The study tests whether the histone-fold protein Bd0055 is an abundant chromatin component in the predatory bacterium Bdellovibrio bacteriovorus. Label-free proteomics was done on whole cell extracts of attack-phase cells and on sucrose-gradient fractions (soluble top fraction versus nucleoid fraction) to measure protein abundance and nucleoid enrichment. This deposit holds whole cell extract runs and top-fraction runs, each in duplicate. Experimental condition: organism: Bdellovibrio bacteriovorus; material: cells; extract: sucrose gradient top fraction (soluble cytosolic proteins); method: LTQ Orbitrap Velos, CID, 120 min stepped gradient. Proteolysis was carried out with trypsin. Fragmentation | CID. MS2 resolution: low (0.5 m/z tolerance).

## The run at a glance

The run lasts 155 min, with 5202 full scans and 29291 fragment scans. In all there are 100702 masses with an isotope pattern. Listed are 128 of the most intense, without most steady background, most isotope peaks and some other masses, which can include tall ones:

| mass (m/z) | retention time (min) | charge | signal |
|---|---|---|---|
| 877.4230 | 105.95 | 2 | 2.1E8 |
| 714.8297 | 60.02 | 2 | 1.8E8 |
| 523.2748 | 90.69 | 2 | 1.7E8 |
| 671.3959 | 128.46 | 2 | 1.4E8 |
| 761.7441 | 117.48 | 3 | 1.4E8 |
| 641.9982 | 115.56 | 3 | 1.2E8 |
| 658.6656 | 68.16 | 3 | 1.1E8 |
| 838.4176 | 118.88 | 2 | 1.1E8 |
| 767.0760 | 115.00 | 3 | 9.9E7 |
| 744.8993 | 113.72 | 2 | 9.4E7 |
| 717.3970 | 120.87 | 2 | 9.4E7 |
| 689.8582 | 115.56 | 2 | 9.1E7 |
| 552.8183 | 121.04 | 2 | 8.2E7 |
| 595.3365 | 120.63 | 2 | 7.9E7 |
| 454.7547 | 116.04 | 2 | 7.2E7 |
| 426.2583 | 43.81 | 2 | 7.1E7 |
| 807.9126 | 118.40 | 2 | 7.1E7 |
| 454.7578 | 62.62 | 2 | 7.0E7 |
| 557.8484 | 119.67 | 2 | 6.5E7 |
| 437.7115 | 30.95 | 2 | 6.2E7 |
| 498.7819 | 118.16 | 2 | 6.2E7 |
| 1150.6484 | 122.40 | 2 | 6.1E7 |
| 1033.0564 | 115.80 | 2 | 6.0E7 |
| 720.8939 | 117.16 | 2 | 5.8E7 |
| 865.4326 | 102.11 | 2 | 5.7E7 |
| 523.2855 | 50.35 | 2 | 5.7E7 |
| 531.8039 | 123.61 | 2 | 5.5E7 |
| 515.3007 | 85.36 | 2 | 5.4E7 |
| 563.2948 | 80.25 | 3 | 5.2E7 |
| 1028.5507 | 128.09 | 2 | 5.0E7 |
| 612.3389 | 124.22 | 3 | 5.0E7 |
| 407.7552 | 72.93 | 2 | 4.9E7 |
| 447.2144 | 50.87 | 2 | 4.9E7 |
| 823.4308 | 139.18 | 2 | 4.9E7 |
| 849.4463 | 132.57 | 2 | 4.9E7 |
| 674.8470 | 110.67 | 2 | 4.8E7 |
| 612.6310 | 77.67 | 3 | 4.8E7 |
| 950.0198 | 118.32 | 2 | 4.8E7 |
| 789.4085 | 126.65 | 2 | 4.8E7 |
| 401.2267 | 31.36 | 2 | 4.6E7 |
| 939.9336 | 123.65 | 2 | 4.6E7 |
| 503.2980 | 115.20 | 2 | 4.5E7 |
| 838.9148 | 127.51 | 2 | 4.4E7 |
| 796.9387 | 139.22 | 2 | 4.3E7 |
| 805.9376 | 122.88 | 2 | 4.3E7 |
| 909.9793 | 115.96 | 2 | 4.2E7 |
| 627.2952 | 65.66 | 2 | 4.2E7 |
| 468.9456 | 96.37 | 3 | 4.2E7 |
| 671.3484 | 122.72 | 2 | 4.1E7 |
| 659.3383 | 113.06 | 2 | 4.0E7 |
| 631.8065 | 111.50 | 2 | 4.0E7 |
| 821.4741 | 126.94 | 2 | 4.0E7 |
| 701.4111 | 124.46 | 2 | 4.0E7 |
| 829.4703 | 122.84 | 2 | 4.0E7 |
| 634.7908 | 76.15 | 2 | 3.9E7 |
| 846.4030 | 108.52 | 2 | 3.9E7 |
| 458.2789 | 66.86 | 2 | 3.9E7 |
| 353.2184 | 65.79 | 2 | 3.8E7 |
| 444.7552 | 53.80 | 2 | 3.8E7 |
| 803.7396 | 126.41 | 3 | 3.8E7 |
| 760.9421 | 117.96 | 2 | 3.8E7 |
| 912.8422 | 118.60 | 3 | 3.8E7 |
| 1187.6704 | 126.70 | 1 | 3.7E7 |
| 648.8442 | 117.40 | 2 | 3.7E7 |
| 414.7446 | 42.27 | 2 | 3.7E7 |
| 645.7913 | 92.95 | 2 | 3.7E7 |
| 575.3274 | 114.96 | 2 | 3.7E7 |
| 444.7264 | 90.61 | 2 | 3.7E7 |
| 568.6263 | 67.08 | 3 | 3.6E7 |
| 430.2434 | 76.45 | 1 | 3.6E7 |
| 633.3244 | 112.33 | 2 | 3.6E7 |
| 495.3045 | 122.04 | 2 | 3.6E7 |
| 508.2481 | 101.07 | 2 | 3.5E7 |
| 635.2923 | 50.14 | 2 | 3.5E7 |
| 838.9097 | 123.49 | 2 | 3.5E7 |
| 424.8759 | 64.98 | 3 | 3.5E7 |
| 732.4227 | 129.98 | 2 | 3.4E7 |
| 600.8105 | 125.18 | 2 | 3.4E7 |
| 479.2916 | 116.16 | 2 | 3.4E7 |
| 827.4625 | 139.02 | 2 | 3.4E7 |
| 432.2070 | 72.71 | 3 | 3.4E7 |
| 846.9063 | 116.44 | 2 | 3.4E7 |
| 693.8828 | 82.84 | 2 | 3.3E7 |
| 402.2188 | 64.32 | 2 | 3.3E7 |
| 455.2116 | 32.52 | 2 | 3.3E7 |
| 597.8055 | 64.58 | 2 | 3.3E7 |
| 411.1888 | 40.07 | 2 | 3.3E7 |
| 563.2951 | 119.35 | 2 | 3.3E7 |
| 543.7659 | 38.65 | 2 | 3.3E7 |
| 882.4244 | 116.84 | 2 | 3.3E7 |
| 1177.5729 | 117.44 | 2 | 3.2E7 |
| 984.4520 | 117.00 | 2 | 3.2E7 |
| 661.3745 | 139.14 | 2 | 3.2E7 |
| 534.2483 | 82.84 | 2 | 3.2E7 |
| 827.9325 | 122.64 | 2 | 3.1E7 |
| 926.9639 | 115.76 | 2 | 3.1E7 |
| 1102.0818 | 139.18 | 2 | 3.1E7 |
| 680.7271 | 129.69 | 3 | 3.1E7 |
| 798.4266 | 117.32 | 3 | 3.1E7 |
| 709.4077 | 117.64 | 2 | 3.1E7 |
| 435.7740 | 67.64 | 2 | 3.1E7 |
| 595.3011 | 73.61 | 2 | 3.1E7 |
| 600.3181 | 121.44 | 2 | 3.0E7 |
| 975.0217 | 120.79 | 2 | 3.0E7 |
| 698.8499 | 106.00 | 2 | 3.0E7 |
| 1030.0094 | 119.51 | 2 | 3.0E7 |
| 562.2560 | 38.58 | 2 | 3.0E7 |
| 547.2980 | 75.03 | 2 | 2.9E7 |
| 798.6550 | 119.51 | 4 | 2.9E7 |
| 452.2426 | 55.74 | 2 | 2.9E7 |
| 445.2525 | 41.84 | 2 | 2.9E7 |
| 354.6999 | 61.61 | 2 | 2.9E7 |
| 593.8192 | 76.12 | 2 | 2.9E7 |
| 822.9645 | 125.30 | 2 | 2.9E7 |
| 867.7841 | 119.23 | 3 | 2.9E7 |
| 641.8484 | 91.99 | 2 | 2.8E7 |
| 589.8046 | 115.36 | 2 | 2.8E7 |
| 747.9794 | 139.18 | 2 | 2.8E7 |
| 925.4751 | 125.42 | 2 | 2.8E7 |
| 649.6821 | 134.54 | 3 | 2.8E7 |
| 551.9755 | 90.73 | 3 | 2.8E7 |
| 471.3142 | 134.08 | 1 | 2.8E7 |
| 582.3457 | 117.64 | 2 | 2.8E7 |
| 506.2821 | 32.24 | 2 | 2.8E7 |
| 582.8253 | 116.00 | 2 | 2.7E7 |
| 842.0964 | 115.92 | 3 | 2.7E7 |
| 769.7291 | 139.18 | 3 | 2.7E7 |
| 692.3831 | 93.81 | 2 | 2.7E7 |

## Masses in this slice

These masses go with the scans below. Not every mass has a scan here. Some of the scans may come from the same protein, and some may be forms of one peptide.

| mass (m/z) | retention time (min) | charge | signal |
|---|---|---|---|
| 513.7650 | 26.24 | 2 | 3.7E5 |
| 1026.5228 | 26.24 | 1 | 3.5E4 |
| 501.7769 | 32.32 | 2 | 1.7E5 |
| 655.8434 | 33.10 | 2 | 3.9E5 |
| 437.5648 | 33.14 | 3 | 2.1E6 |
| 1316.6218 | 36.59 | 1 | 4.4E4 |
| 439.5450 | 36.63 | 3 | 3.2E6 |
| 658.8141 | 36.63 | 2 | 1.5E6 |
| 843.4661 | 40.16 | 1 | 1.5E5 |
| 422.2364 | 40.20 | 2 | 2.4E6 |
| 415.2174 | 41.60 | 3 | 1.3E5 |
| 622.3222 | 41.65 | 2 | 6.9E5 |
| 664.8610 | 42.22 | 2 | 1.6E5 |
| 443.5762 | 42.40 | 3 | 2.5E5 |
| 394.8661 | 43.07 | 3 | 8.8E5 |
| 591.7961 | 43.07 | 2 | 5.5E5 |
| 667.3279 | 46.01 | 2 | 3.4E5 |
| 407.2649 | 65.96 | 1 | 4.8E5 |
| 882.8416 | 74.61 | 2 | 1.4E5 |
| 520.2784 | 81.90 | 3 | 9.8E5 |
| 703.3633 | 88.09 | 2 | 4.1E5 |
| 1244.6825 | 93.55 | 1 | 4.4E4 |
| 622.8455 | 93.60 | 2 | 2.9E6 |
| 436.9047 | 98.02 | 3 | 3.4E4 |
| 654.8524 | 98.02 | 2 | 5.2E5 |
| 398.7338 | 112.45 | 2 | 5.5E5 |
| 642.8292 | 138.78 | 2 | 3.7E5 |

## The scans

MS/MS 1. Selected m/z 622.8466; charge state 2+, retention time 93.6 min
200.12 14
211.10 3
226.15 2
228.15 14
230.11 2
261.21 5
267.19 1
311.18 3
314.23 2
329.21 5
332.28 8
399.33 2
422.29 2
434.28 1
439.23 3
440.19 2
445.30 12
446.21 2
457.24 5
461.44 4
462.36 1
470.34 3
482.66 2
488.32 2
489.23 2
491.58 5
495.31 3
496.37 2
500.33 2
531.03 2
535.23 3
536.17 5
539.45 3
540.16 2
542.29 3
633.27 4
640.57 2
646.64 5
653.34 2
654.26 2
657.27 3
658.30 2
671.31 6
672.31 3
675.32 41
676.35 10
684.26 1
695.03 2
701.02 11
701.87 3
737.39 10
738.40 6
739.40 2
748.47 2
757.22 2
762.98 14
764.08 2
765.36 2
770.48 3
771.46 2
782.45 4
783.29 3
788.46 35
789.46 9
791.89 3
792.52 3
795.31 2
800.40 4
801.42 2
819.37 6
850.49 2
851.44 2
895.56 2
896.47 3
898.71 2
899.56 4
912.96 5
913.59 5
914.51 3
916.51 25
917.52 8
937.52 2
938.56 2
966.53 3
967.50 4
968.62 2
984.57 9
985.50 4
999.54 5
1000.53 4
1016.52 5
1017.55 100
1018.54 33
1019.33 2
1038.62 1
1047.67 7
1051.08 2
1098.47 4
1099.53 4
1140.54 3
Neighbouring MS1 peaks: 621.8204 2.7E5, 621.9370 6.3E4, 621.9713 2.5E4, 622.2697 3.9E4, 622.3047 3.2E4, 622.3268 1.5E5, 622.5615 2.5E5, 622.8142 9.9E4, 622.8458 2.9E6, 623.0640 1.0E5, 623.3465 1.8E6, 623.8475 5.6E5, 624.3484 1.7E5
Fragment matches: 261.21 = y2 +NK, 332.28 = y3 +A, 445.30 = y4 +L, 675.32 = y6 +TE, 788.46 = y7 +L, 916.51 = y8 +Q, 1017.55 = y9 +T, 228.15 = b2 +NI, 329.21 = b3 +T, 457.24 = b4 +Q, 671.31 = b6 +LT, 800.40 = b7 +E, 913.59 = b8 +L, 984.57 = b9 +A, 314.23 = y3-H2O, 770.48 = y7-H2O, 899.56 = y8-NH3, 999.54 = y9-H2O, 211.10 = b2-NH3, 311.18 = b3-H2O, 439.23 = b4-H2O, 653.34 = b6-H2O, 782.45 = b7-H2O, 895.56 = b8-H2O, 896.47 = b8-NH3, 966.53 = b9-H2O, 967.50 = b9-NH3, 200.12 = a2, 446.21 = y4 M+1, 672.31 = b6 M+1, 676.35 = y6 M+1, 789.46 = y7 M+1, 801.42 = b7 M+1, 914.51 = b8 M+1, 917.52 = y8 M+1, 968.62 = b9-NH3 M+1, 985.50 = b9 M+1, 1018.54 = y9 M+1
Leading candidate: NITQLTELANK (confidence 99%)
Source protein: Transcription termination factor Rho (rho, Q6MRL2)

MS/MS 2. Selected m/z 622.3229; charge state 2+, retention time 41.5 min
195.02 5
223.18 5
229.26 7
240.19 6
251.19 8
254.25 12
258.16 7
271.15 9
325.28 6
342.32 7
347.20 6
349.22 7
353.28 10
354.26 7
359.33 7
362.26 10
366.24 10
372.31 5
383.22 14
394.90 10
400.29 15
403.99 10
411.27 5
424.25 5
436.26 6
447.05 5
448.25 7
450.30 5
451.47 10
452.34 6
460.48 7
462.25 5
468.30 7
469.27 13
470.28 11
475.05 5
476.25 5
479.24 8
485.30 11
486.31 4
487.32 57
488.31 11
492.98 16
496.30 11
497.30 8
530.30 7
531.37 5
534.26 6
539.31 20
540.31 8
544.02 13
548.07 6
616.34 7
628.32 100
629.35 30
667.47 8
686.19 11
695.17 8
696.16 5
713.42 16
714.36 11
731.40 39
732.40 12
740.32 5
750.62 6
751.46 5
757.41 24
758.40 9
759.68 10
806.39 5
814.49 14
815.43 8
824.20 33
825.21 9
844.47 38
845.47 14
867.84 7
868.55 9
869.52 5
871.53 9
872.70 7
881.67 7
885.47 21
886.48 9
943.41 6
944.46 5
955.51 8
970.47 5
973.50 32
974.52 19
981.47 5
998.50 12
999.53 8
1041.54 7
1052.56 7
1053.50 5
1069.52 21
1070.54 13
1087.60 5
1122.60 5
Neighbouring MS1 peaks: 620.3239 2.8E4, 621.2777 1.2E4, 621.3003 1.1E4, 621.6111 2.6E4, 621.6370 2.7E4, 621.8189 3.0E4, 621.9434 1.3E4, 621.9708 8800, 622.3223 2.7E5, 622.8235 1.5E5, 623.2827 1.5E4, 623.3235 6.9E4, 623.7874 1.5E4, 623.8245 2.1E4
Fragment matches: 359.33 = y3 +IAR, 487.32 = y4 +Q, 616.34 = y5 +E, 731.40 = y6 +D, 366.24 = y6^2, 844.47 = y7 +I, 973.50 = y8 +E, 271.15 = b2 +NR, 400.29 = b3 +E, 628.32 = b5 +ID, 757.41 = b6 +E, 885.47 = b7 +Q, 998.50 = b8 +I, 1069.52 = b9 +A, 342.32 = y3-NH3, 469.27 = y4-H2O, 713.42 = y6-H2O, 955.51 = y8-H2O, 383.22 = b3-NH3, 496.30 = b4-NH3, 740.32 = b6-NH3, 981.47 = b8-NH3, 1052.56 = b9-NH3, 372.31 = a3, 485.30 = a4, 970.47 = a8, 1041.54 = a9, 488.31 = y4 M+1, 629.35 = b5 M+1, 732.40 = y6 M+1, 758.40 = b6 M+1, 845.47 = y7 M+1, 886.48 = b7 M+1, 974.52 = y8 M+1, 999.53 = b8 M+1, 1053.50 = b9-NH3 M+1, 1070.54 = b9 M+1
Leading candidate: NREIDEQIAR (confidence 99%)
Source protein: Putative lipoprotein (Bd0275, Q6MR26)

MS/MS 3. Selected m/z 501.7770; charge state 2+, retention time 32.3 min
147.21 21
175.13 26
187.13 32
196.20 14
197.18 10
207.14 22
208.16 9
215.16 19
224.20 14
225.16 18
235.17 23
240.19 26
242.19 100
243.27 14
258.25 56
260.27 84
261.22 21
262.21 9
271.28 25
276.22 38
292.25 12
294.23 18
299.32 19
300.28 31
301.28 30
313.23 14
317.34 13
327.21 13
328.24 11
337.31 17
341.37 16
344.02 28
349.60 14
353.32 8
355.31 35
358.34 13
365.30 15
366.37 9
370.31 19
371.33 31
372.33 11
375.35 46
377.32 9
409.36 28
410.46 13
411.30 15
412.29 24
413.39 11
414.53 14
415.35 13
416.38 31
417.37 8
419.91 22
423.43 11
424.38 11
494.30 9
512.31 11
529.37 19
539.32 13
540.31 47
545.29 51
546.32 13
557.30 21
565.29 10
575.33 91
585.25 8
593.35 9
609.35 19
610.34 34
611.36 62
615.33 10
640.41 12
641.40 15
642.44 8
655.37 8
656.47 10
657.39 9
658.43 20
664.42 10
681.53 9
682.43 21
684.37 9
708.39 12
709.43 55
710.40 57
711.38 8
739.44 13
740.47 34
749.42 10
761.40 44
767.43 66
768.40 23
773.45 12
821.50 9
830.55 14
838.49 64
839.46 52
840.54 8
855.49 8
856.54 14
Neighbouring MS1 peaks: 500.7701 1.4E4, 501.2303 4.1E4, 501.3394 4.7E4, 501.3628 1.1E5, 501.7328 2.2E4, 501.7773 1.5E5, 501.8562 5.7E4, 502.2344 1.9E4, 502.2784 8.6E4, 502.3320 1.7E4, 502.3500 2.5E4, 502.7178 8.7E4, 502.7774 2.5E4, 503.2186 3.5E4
Fragment matches: -
Leading candidate: none found

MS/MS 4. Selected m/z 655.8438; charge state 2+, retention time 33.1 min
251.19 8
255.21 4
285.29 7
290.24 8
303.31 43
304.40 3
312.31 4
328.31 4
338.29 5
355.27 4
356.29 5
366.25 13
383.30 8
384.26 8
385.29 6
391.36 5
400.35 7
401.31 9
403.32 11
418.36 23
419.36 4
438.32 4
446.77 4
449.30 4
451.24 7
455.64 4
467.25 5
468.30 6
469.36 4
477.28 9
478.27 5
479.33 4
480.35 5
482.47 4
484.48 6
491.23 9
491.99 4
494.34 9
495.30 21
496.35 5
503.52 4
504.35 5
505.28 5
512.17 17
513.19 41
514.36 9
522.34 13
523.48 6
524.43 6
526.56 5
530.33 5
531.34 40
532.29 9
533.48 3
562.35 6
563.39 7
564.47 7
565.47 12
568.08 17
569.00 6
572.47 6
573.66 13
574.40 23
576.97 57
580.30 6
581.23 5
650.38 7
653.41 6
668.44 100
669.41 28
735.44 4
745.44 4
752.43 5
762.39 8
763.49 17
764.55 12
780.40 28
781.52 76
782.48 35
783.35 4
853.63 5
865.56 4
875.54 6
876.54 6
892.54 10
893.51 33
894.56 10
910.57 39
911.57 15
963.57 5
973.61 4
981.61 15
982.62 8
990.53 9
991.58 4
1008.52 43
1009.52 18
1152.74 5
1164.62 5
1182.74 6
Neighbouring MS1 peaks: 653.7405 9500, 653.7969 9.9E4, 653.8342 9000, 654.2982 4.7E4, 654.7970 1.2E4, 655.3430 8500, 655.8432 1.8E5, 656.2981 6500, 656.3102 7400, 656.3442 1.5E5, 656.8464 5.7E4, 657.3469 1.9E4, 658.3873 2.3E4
Fragment matches: 303.31 = y2 +RK, 418.36 = y3 +D, 531.34 = y4 +L, 668.44 = y5 +H, 781.52 = y6 +I, 910.57 = y7 +E, 981.61 = y8 +A, 1152.74 = y10 +GN, 576.97 = y10^2, 530.33 = b6, 780.40 = b8 +IH, 893.51 = b9 +L, 1008.52 = b10 +D, 1164.62 = b11 +R, 285.29 = y2-H2O, 400.35 = y3-H2O, 650.38 = y5-H2O, 892.54 = y7-H2O, 963.57 = y8-H2O, 383.30 = b5-H2O, 512.17 = b6-H2O, 762.39 = b8-H2O, 875.54 = b9-H2O, 990.53 = b10-H2O, 752.43 = a8, 401.31 = b5 or y3-NH3, 763.49 = y6-H2O or b8-NH3, 419.36 = y3 M+1, 532.29 = y4 M+1, 669.41 = y5 M+1, 782.48 = y6 M+1, 894.56 = b9 M+1, 911.57 = y7 M+1, 982.62 = y8 M+1, 1009.52 = b10 M+1
Leading candidate: GTGNAEIHLDRK (confidence 99%)
Source protein: Transcription termination factor Rho (rho, Q6MRL2)

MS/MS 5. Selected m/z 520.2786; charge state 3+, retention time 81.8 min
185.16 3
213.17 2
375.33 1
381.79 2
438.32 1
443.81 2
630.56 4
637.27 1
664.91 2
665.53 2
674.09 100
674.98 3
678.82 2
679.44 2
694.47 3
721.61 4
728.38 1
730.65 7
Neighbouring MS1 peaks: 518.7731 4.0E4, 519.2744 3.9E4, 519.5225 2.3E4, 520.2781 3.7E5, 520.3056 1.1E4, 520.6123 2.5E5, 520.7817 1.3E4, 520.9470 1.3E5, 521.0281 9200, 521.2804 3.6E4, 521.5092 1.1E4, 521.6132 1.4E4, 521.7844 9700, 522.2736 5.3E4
Fragment matches: 694.47 = y6, 630.56 = y11^2, 674.09 = y12^2 +S, 730.65 = y13^2 +L, 213.17 = b2 +VL, 664.91 = y12-H2O^2, 721.61 = y13-H2O^2, 185.16 = a2
Leading candidate: VLSGEEHIGYVISR (confidence 90%)
Source protein: Uncharacterized protein (Bd0147, Q6MRE0)

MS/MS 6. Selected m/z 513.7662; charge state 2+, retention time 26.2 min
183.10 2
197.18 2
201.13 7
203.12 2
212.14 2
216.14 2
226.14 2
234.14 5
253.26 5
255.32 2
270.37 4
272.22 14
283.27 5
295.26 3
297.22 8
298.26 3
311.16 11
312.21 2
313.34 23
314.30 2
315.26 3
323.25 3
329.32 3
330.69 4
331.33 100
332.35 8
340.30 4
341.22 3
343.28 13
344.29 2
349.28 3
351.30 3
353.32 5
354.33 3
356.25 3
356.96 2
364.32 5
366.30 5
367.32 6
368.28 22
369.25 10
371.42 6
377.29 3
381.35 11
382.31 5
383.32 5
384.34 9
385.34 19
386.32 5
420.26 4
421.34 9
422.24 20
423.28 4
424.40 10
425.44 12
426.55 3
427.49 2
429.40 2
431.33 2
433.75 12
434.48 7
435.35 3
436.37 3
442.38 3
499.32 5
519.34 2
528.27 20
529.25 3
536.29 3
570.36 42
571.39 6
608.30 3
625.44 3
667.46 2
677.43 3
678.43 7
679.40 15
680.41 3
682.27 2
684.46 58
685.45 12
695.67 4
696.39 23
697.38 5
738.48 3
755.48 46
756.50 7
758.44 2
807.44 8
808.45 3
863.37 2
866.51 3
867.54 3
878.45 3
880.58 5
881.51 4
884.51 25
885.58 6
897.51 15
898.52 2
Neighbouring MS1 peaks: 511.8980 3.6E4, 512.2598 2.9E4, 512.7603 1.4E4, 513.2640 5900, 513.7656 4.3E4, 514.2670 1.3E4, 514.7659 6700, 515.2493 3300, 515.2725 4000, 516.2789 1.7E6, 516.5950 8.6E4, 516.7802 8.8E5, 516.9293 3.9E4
Fragment matches: 234.14 = y2 +SK, 331.33 = y3 +P, 499.32 = y5 +PA, 570.36 = y6 +A, 684.46 = y7 +N, 755.48 = y8 +A, 884.51 = y9 +E, 272.22 = b3 +AAE, 343.28 = b4 +A, 528.27 = b6 +NA, 625.44 = b7 +P, 696.39 = b8 +A, 880.58 = b10 +PS, 313.34 = y3-H2O, 384.34 = y4-H2O, 385.34 = y4-NH3, 738.48 = y8-NH3, 866.51 = y9-H2O, 433.75 = y9-H2O^2, 608.30 = b7-NH3, 678.43 = b8-H2O, 679.40 = b8-NH3, 315.26 = a4, 386.32 = y4-NH3 M+1, 529.25 = b6 M+1, 571.39 = y6 M+1, 680.41 = b8-NH3 M+1, 685.45 = y7 M+1, 697.38 = b8 M+1, 756.50 = y8 M+1, 885.58 = y9 M+1
Leading candidate: AAEANAPAPSK (confidence 99%)
Source protein: Uncharacterized protein (Bd0147, Q6MRE0)

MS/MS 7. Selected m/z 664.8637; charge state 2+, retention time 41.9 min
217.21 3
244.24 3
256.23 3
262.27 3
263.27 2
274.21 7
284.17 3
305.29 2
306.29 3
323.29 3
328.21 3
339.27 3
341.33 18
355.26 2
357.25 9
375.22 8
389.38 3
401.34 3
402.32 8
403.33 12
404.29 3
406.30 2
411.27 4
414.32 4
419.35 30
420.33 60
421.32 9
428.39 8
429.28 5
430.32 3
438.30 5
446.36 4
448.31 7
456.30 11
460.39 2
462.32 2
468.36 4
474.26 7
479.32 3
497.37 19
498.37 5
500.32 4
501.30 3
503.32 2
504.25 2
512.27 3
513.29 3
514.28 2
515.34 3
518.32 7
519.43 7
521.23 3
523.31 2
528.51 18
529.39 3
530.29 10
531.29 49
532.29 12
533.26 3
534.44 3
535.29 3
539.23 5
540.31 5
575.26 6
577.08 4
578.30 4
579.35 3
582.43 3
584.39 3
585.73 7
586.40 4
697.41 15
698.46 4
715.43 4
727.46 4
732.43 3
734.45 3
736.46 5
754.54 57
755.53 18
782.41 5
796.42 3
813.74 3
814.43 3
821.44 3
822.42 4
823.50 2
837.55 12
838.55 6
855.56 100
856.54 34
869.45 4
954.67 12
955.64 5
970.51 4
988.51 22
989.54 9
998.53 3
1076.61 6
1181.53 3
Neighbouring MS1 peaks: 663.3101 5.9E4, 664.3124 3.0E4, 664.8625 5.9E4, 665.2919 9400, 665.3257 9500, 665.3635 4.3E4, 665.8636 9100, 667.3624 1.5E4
Fragment matches: 244.24 = y2 +PK, 341.33 = y3 +P, 497.37 = y4 +R, 697.41 = y6 +TV, 754.54 = y7 +G, 855.56 = y8 +T, 954.67 = y9 +V, 528.51 = y10^2 +T, 274.21 = b3 +TGD, 375.22 = b4 +T, 474.26 = b5 +V, 575.26 = b6 +T, 988.51 = b10, 323.29 = y3-H2O, 479.32 = y4-H2O, 736.46 = y7-H2O, 837.55 = y8-H2O, 419.35 = y8-H2O^2, 256.23 = b3-H2O, 357.25 = b4-H2O, 456.30 = b5-H2O, 715.43 = b8-H2O, 814.43 = b9-H2O, 970.51 = b10-H2O, 446.36 = a5, 498.37 = y4 M+1, 698.46 = y6 M+1, 755.53 = y7 M+1, 856.54 = y8 M+1, 955.64 = y9 M+1, 989.54 = b10 M+1
Leading candidate: TGDTVTGTVRPPK (confidence 99%)
Source protein: Transcription termination factor Rho (rho, Q6MRL2)

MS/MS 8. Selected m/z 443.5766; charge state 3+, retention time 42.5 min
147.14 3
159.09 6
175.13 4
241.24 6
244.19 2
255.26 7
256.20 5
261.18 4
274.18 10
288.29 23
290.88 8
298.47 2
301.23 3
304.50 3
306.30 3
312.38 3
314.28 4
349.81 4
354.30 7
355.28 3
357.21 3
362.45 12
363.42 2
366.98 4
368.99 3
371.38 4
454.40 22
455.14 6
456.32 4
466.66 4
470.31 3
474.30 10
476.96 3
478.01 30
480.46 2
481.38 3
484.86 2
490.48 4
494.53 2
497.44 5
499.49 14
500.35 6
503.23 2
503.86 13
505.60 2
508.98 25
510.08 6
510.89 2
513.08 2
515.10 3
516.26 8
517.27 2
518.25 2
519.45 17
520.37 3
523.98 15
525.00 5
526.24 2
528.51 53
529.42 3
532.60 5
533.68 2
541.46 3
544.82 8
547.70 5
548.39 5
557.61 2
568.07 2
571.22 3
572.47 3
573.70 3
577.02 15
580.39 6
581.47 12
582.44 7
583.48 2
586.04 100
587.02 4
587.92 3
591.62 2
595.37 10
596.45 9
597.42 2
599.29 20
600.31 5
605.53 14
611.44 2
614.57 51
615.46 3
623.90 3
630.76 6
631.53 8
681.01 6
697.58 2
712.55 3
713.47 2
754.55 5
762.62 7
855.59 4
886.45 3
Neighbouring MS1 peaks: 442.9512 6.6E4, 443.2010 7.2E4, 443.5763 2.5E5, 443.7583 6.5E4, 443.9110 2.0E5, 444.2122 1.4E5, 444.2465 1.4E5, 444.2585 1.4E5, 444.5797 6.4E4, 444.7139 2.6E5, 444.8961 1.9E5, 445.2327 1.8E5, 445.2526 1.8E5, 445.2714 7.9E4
The same neutral mass as scan 7, at another charge. The peaks in common include scan 7's b3, b5, y2, y4, y6, y7, y8 and y10^2.
Fragment matches: 147.14 = y1 +K, 244.19 = y2 +P, 497.44 = y4 +RP, 697.58 = y6 +TV, 754.55 = y7 +G, 855.59 = y8 +T, 478.01 = y9^2 +V, 528.51 = y10^2 +T, 586.04 = y11^2 +D, 614.57 = y12^2 +G, 159.09 = b2 +TG, 274.18 = b3 +D, 474.30 = b5 +TV, 288.29 = b6^2 +T, 519.45 = y10-H2O^2, 577.02 = y11-H2O^2, 605.53 = y12-H2O^2
Leading candidate: TGDTVTGTVRPPK (confidence 99%)
Source protein: Transcription termination factor Rho (rho, Q6MRL2)

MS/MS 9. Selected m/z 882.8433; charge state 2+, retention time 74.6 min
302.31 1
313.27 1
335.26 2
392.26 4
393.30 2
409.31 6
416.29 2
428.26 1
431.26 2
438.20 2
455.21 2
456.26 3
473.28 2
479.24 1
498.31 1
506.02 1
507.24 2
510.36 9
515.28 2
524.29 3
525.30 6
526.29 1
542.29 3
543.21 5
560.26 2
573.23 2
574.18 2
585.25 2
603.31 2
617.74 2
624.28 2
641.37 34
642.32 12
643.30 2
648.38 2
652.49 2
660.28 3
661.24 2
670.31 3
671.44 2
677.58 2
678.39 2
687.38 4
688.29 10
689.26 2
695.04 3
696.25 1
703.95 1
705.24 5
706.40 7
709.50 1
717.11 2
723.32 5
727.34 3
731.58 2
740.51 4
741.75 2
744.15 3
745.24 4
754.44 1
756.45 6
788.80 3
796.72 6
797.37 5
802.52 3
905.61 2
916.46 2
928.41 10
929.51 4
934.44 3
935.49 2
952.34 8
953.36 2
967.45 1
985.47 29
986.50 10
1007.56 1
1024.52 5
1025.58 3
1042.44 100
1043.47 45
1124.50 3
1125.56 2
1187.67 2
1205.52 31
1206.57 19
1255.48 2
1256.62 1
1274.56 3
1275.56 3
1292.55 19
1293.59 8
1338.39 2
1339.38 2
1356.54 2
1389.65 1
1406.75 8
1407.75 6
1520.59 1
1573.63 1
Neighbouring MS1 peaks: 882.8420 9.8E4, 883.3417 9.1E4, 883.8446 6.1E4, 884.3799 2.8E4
Fragment matches: -
Leading candidate: not identified

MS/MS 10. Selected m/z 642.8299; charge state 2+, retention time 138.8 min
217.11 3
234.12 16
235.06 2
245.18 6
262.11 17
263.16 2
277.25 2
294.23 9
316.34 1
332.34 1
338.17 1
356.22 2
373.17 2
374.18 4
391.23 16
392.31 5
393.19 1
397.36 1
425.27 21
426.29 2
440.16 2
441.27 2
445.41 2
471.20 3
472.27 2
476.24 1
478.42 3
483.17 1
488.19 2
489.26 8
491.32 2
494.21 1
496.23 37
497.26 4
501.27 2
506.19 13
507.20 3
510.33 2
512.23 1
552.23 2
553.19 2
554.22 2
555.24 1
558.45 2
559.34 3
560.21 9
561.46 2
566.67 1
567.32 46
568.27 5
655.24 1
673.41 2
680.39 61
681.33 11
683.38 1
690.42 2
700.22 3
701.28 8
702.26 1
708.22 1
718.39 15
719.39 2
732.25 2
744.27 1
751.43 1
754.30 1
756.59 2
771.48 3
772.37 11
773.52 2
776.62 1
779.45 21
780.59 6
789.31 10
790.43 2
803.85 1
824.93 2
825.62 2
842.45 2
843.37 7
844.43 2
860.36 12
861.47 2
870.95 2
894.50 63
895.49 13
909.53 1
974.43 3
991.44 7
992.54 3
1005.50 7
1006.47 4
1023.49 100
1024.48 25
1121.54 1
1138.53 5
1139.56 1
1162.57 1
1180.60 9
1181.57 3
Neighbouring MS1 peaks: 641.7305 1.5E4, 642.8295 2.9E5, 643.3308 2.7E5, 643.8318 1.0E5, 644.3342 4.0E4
Fragment matches: -
Leading candidate: not identified

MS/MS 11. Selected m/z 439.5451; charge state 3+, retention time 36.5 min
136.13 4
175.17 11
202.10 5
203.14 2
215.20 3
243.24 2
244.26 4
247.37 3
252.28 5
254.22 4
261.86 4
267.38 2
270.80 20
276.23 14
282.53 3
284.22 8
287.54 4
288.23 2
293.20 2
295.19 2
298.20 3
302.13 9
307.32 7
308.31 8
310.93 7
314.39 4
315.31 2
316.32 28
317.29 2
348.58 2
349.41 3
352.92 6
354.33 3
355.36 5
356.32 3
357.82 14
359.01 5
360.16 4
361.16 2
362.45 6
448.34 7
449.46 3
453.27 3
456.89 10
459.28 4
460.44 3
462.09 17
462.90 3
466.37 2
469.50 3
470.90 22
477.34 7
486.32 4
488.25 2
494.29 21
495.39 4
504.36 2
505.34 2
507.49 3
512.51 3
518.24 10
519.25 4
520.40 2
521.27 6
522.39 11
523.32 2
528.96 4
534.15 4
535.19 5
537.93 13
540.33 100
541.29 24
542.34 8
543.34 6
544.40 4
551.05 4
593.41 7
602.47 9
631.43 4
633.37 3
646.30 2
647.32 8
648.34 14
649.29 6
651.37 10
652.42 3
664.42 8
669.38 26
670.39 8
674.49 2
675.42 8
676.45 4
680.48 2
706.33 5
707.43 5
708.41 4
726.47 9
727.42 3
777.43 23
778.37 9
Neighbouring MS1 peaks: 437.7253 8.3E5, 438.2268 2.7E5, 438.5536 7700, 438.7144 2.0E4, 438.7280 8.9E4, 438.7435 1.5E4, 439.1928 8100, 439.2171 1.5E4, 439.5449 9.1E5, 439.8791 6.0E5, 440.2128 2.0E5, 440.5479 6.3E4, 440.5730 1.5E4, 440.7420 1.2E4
Fragment matches: 175.17 = y1 +R, 276.23 = y2 +T, 540.33 = y4 +YT, 270.80 = y4^2, 669.38 = y5 +E, 726.47 = y6 +G, 537.93 = y9^2 +HNP, 602.47 = y10^2 +E, 243.24 = b2 +LE, 494.29 = b4 +HN, 648.34 = b6 +PG, 777.43 = b7 +E, 470.90 = b8^2 +Y, 522.39 = y4-H2O, 651.37 = y5-H2O, 215.20 = a2, 136.13 = imm. Y, 495.39 = b4 M+1, 541.29 = y4 M+1, 649.29 = b6 M+1, 652.42 = y5-H2O M+1, 670.39 = y5 M+1, 727.42 = y6 M+1, 778.37 = b7 M+1
Leading candidate: LEHNPGEYTTR (confidence 99%)
Source protein: Transcription termination factor Rho (rho, Q6MRL2)

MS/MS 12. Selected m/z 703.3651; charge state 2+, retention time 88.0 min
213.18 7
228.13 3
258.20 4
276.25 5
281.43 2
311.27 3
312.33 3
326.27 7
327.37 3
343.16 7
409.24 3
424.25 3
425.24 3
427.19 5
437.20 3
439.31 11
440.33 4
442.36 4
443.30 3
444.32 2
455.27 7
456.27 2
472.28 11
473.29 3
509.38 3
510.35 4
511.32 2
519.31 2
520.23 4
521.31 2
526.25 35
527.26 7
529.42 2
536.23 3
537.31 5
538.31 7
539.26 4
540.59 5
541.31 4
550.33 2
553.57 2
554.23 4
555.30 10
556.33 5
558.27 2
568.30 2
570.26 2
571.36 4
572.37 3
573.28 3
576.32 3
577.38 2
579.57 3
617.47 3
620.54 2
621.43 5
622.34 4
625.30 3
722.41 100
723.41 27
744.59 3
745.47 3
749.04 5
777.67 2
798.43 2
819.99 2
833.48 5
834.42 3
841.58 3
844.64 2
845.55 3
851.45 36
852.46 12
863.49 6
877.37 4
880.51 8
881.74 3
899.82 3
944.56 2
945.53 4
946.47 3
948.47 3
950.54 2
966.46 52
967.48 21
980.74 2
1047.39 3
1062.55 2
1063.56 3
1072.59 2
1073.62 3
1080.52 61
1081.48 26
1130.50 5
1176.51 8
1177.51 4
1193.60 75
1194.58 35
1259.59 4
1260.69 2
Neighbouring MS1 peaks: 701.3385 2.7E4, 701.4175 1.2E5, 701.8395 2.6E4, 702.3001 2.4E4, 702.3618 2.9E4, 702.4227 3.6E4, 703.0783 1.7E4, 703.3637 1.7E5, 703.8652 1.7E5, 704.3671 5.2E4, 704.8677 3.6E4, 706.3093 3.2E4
Fragment matches: 276.25 = y2 +EK, 439.31 = y3 +Y, 526.25 = y4 +S, 625.30 = y5 +V, 722.41 = y6 +P, 851.45 = y7 +E, 966.46 = y8 +D, 1080.52 = y9 +N, 1193.60 = y10 +L, 213.18 = b2 +LV, 326.27 = b3 +L, 440.33 = b4 +N, 555.30 = b5 +D, 880.51 = b8 +EPV, 1130.50 = b10 +SY, 1259.59 = b11 +E, 258.20 = y2-H2O, 833.48 = y7-H2O, 948.47 = y8-H2O, 1062.55 = y9-H2O, 537.31 = b5-H2O, 538.31 = b5-NH3, 863.49 = b8-NH3, 950.54 = b9-NH3, 556.33 = b5 M+1, 723.41 = y6 M+1, 852.46 = y7 M+1, 1081.48 = y9 M+1, 1194.58 = y10 M+1, 1260.69 = b11 M+1
Leading candidate: LVLNDEPVSYEK (confidence 99%)
Source protein: Signal peptidase I (lepB, Q6MPJ9)

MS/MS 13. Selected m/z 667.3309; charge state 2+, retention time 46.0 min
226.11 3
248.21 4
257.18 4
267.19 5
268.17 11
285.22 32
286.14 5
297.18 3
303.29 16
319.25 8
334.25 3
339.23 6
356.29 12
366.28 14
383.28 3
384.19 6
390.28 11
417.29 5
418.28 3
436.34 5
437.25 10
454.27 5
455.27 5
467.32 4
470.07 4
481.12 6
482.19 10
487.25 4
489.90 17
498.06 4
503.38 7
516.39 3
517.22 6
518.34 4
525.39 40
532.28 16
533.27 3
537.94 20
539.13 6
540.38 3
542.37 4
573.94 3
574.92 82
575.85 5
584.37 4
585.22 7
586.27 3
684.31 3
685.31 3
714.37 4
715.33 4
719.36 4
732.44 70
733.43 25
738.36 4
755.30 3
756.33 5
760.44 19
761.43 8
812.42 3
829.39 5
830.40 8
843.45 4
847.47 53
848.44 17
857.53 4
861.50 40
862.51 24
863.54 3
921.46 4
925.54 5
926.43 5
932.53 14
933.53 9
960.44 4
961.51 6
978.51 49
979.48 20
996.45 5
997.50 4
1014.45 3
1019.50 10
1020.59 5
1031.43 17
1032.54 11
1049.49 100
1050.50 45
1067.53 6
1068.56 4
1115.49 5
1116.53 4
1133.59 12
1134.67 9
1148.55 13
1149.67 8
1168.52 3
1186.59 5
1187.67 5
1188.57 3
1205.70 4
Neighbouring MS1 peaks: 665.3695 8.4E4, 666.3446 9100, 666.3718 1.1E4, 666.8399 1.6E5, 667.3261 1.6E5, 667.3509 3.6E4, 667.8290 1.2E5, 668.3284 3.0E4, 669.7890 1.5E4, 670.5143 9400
Fragment matches: 303.29 = y2 +RK, 418.28 = y3 +D, 532.28 = y4 +N, 732.44 = y6 +SL, 847.47 = y7 +D, 978.51 = y8 +M, 489.90 = y8^2, 1049.49 = y9 +A, 525.39 = y9^2, 1148.55 = y10 +V, 574.92 = y10^2, 285.22 = b3 +NAV, 356.29 = b4 +A, 487.25 = b5 +M, 1031.43 = b10, 1187.67 = b11 +R, 714.37 = y6-H2O, 829.39 = y7-H2O, 830.40 = y7-NH3, 960.44 = y8-H2O, 961.51 = y8-NH3, 267.19 = b3-H2O, 268.17 = b3-NH3, 339.23 = b4-NH3, 584.37 = b6-H2O, 1014.45 = b10-NH3, 257.18 = a3, 533.27 = y4 M+1, 733.43 = y6 M+1, 848.44 = y7 M+1, 979.48 = y8 M+1, 1050.50 = y9 M+1, 1149.67 = y10 M+1, 1188.57 = b11 M+1
Leading candidate: NAVAMDSLNDRK (confidence 99%)
Source protein: Putative lipoprotein (Bd0275, Q6MR26)

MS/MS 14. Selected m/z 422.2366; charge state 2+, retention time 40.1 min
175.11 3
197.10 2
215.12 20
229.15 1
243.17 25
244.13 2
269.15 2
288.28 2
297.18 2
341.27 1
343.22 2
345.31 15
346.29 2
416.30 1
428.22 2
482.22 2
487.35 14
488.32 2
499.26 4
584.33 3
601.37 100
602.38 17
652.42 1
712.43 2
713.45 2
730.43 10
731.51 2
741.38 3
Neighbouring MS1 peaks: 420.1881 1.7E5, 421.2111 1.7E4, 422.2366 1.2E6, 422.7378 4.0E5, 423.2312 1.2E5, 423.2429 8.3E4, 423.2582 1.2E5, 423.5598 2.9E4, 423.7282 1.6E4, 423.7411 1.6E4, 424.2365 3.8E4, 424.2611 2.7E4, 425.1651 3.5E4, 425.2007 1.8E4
Fragment matches: 175.11 = y1 +R, 288.28 = y2 +L, 345.31 = y3 +G, 487.35 = y5 +AA, 601.37 = y6 +N, 730.43 = y7 +E, 243.17 = b2 +IE, 428.22 = b4 +NA, 499.26 = b5 +A, 584.33 = y6-NH3, 713.45 = y7-NH3, 215.12 = a2, 488.32 = y5 M+1, 602.38 = y6 M+1, 731.51 = y7 M+1
Leading candidate: IENAAGLR (confidence 99%)
Source protein: Transcription termination factor Rho (rho, Q6MRL2)

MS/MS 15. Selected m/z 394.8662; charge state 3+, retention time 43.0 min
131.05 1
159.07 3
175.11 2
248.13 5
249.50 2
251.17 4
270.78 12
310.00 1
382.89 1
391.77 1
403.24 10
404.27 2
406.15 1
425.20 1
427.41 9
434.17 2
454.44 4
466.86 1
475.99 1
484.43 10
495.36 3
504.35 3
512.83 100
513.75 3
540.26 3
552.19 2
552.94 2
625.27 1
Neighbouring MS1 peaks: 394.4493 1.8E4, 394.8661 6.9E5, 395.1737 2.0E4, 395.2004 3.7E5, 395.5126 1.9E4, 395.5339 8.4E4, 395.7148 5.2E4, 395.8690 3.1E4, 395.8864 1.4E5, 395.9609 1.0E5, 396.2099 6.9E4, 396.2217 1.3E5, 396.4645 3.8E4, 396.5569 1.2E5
Against scan 4, this peptide measures about 128.10 Da lighter. Shifted by that mass, divided by the ion's charge: scan 4's y4 to 403.24 (y3 here), y5 to 540.26 (y4 here), y10^2 to 512.83 (y9^2 here).
Fragment matches: 403.24 = y3 +LDR, 540.26 = y4 +H, 270.78 = y4^2, 427.41 = y7^2 +AEI, 484.43 = y8^2 +N, 512.83 = y9^2 +G, 159.07 = b2 +GT, 404.27 = y3 M+1
Leading candidate: GTGNAEIHLDR (confidence 99%)
Source protein: Transcription termination factor Rho (rho, Q6MRL2)

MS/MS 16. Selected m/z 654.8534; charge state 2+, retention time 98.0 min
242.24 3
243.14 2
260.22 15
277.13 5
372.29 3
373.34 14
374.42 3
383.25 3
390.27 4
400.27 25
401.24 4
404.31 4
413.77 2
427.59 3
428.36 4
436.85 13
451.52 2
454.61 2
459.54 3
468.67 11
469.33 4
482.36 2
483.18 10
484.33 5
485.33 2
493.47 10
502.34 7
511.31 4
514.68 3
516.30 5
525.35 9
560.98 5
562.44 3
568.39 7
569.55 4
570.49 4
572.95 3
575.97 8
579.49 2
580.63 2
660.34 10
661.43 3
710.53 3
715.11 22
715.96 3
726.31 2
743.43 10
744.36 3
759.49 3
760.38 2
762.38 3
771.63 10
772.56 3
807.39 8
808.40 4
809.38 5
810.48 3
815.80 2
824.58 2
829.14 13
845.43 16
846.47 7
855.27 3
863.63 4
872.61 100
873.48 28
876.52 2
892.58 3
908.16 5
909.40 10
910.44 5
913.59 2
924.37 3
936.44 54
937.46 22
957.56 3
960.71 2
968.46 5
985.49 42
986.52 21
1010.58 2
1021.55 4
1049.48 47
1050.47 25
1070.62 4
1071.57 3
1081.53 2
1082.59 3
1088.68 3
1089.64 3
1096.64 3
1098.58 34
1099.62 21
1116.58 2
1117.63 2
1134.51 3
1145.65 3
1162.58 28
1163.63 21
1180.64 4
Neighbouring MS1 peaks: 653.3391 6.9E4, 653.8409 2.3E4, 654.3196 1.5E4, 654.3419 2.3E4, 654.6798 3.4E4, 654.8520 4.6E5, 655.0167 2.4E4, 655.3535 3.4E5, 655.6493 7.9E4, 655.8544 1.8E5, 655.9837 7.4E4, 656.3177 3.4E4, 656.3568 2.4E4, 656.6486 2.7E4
Fragment matches: 260.22 = y2 +LK, 373.34 = y3 +I, 502.34 = y4 +E, 909.40 = y7 +M[Oxidation]IF, 400.27 = b3 +RQD, 660.34 = b5 +M[Oxidation]I, 807.39 = b6 +F, 936.44 = b7 +E, 1049.48 = b8 +I, 525.35 = b8^2, 1162.58 = b9 +L, 242.24 = y2-H2O, 383.25 = b3-NH3, 1145.65 = b9-NH3, 372.29 = a3, 1021.55 = a8, 374.42 = y3 M+1, 401.24 = b3 M+1, 661.43 = b5 M+1, 808.40 = b6 M+1, 910.44 = y7 M+1, 937.46 = b7 M+1, 1050.47 = b8 M+1, 1163.63 = b9 M+1
Leading candidate: RQDM[Oxidation]IFEILK (confidence 99%)
Source protein: Transcription termination factor Rho (rho, Q6MRL2)

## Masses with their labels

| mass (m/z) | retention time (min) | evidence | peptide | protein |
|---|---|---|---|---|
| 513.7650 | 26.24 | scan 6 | AAEANAPAPSK | Uncharacterized protein (Q6MRE0) |
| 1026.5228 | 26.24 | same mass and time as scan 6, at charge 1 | AAEANAPAPSK | Uncharacterized protein (Q6MRE0) |
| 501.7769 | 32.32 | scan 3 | unassigned | - |
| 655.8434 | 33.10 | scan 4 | GTGNAEIHLDRK | rho |
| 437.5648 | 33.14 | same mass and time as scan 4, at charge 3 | GTGNAEIHLDRK | rho |
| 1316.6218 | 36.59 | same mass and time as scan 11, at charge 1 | LEHNPGEYTTR | rho |
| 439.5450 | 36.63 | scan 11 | LEHNPGEYTTR | rho |
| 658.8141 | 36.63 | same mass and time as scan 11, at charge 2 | LEHNPGEYTTR | rho |
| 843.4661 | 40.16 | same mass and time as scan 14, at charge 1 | IENAAGLR | rho |
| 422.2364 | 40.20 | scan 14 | IENAAGLR | rho |
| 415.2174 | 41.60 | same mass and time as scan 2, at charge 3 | NREIDEQIAR | Putative lipoprotein (Q6MR26) |
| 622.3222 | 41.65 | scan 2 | NREIDEQIAR | Putative lipoprotein (Q6MR26) |
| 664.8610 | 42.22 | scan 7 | TGDTVTGTVRPPK | rho |
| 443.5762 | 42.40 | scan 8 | TGDTVTGTVRPPK | rho |
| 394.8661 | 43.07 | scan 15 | GTGNAEIHLDR | rho |
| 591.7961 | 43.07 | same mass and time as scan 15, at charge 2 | GTGNAEIHLDR | rho |
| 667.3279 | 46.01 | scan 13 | NAVAMDSLNDRK | Putative lipoprotein (Q6MR26) |
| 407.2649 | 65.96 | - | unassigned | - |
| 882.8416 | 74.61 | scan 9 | unassigned | - |
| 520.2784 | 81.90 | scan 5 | VLSGEEHIGYVISR | Uncharacterized protein (Q6MRE0) |
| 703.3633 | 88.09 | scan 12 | LVLNDEPVSYEK | lepB |
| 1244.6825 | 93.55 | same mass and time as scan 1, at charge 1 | NITQLTELANK | rho |
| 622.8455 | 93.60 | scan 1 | NITQLTELANK | rho |
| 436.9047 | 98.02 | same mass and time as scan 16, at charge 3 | RQDM[Oxidation]IFEILK | rho |
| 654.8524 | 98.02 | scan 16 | RQDM[Oxidation]IFEILK | rho |
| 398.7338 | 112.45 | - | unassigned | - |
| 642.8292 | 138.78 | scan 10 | unassigned | - |

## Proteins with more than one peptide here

- Scans 1, 4, 7, 8, 11, 14, 15 and 16: 7 peptides of Transcription termination factor Rho (rho, Q6MRL2). These scans cover residues 174-184, 187-204, 257-269, 311-321 and 498-509 of its 581 residues.
- Scans 2 and 13: 2 peptides of Putative lipoprotein (Bd0275, Q6MR26). These scans cover residues 94-115 of its 147 residues.
- Scans 5 and 6: 2 peptides of Uncharacterized protein (Bd0147, Q6MRE0). These scans cover residues 50-63 and 278-288 of its 311 residues.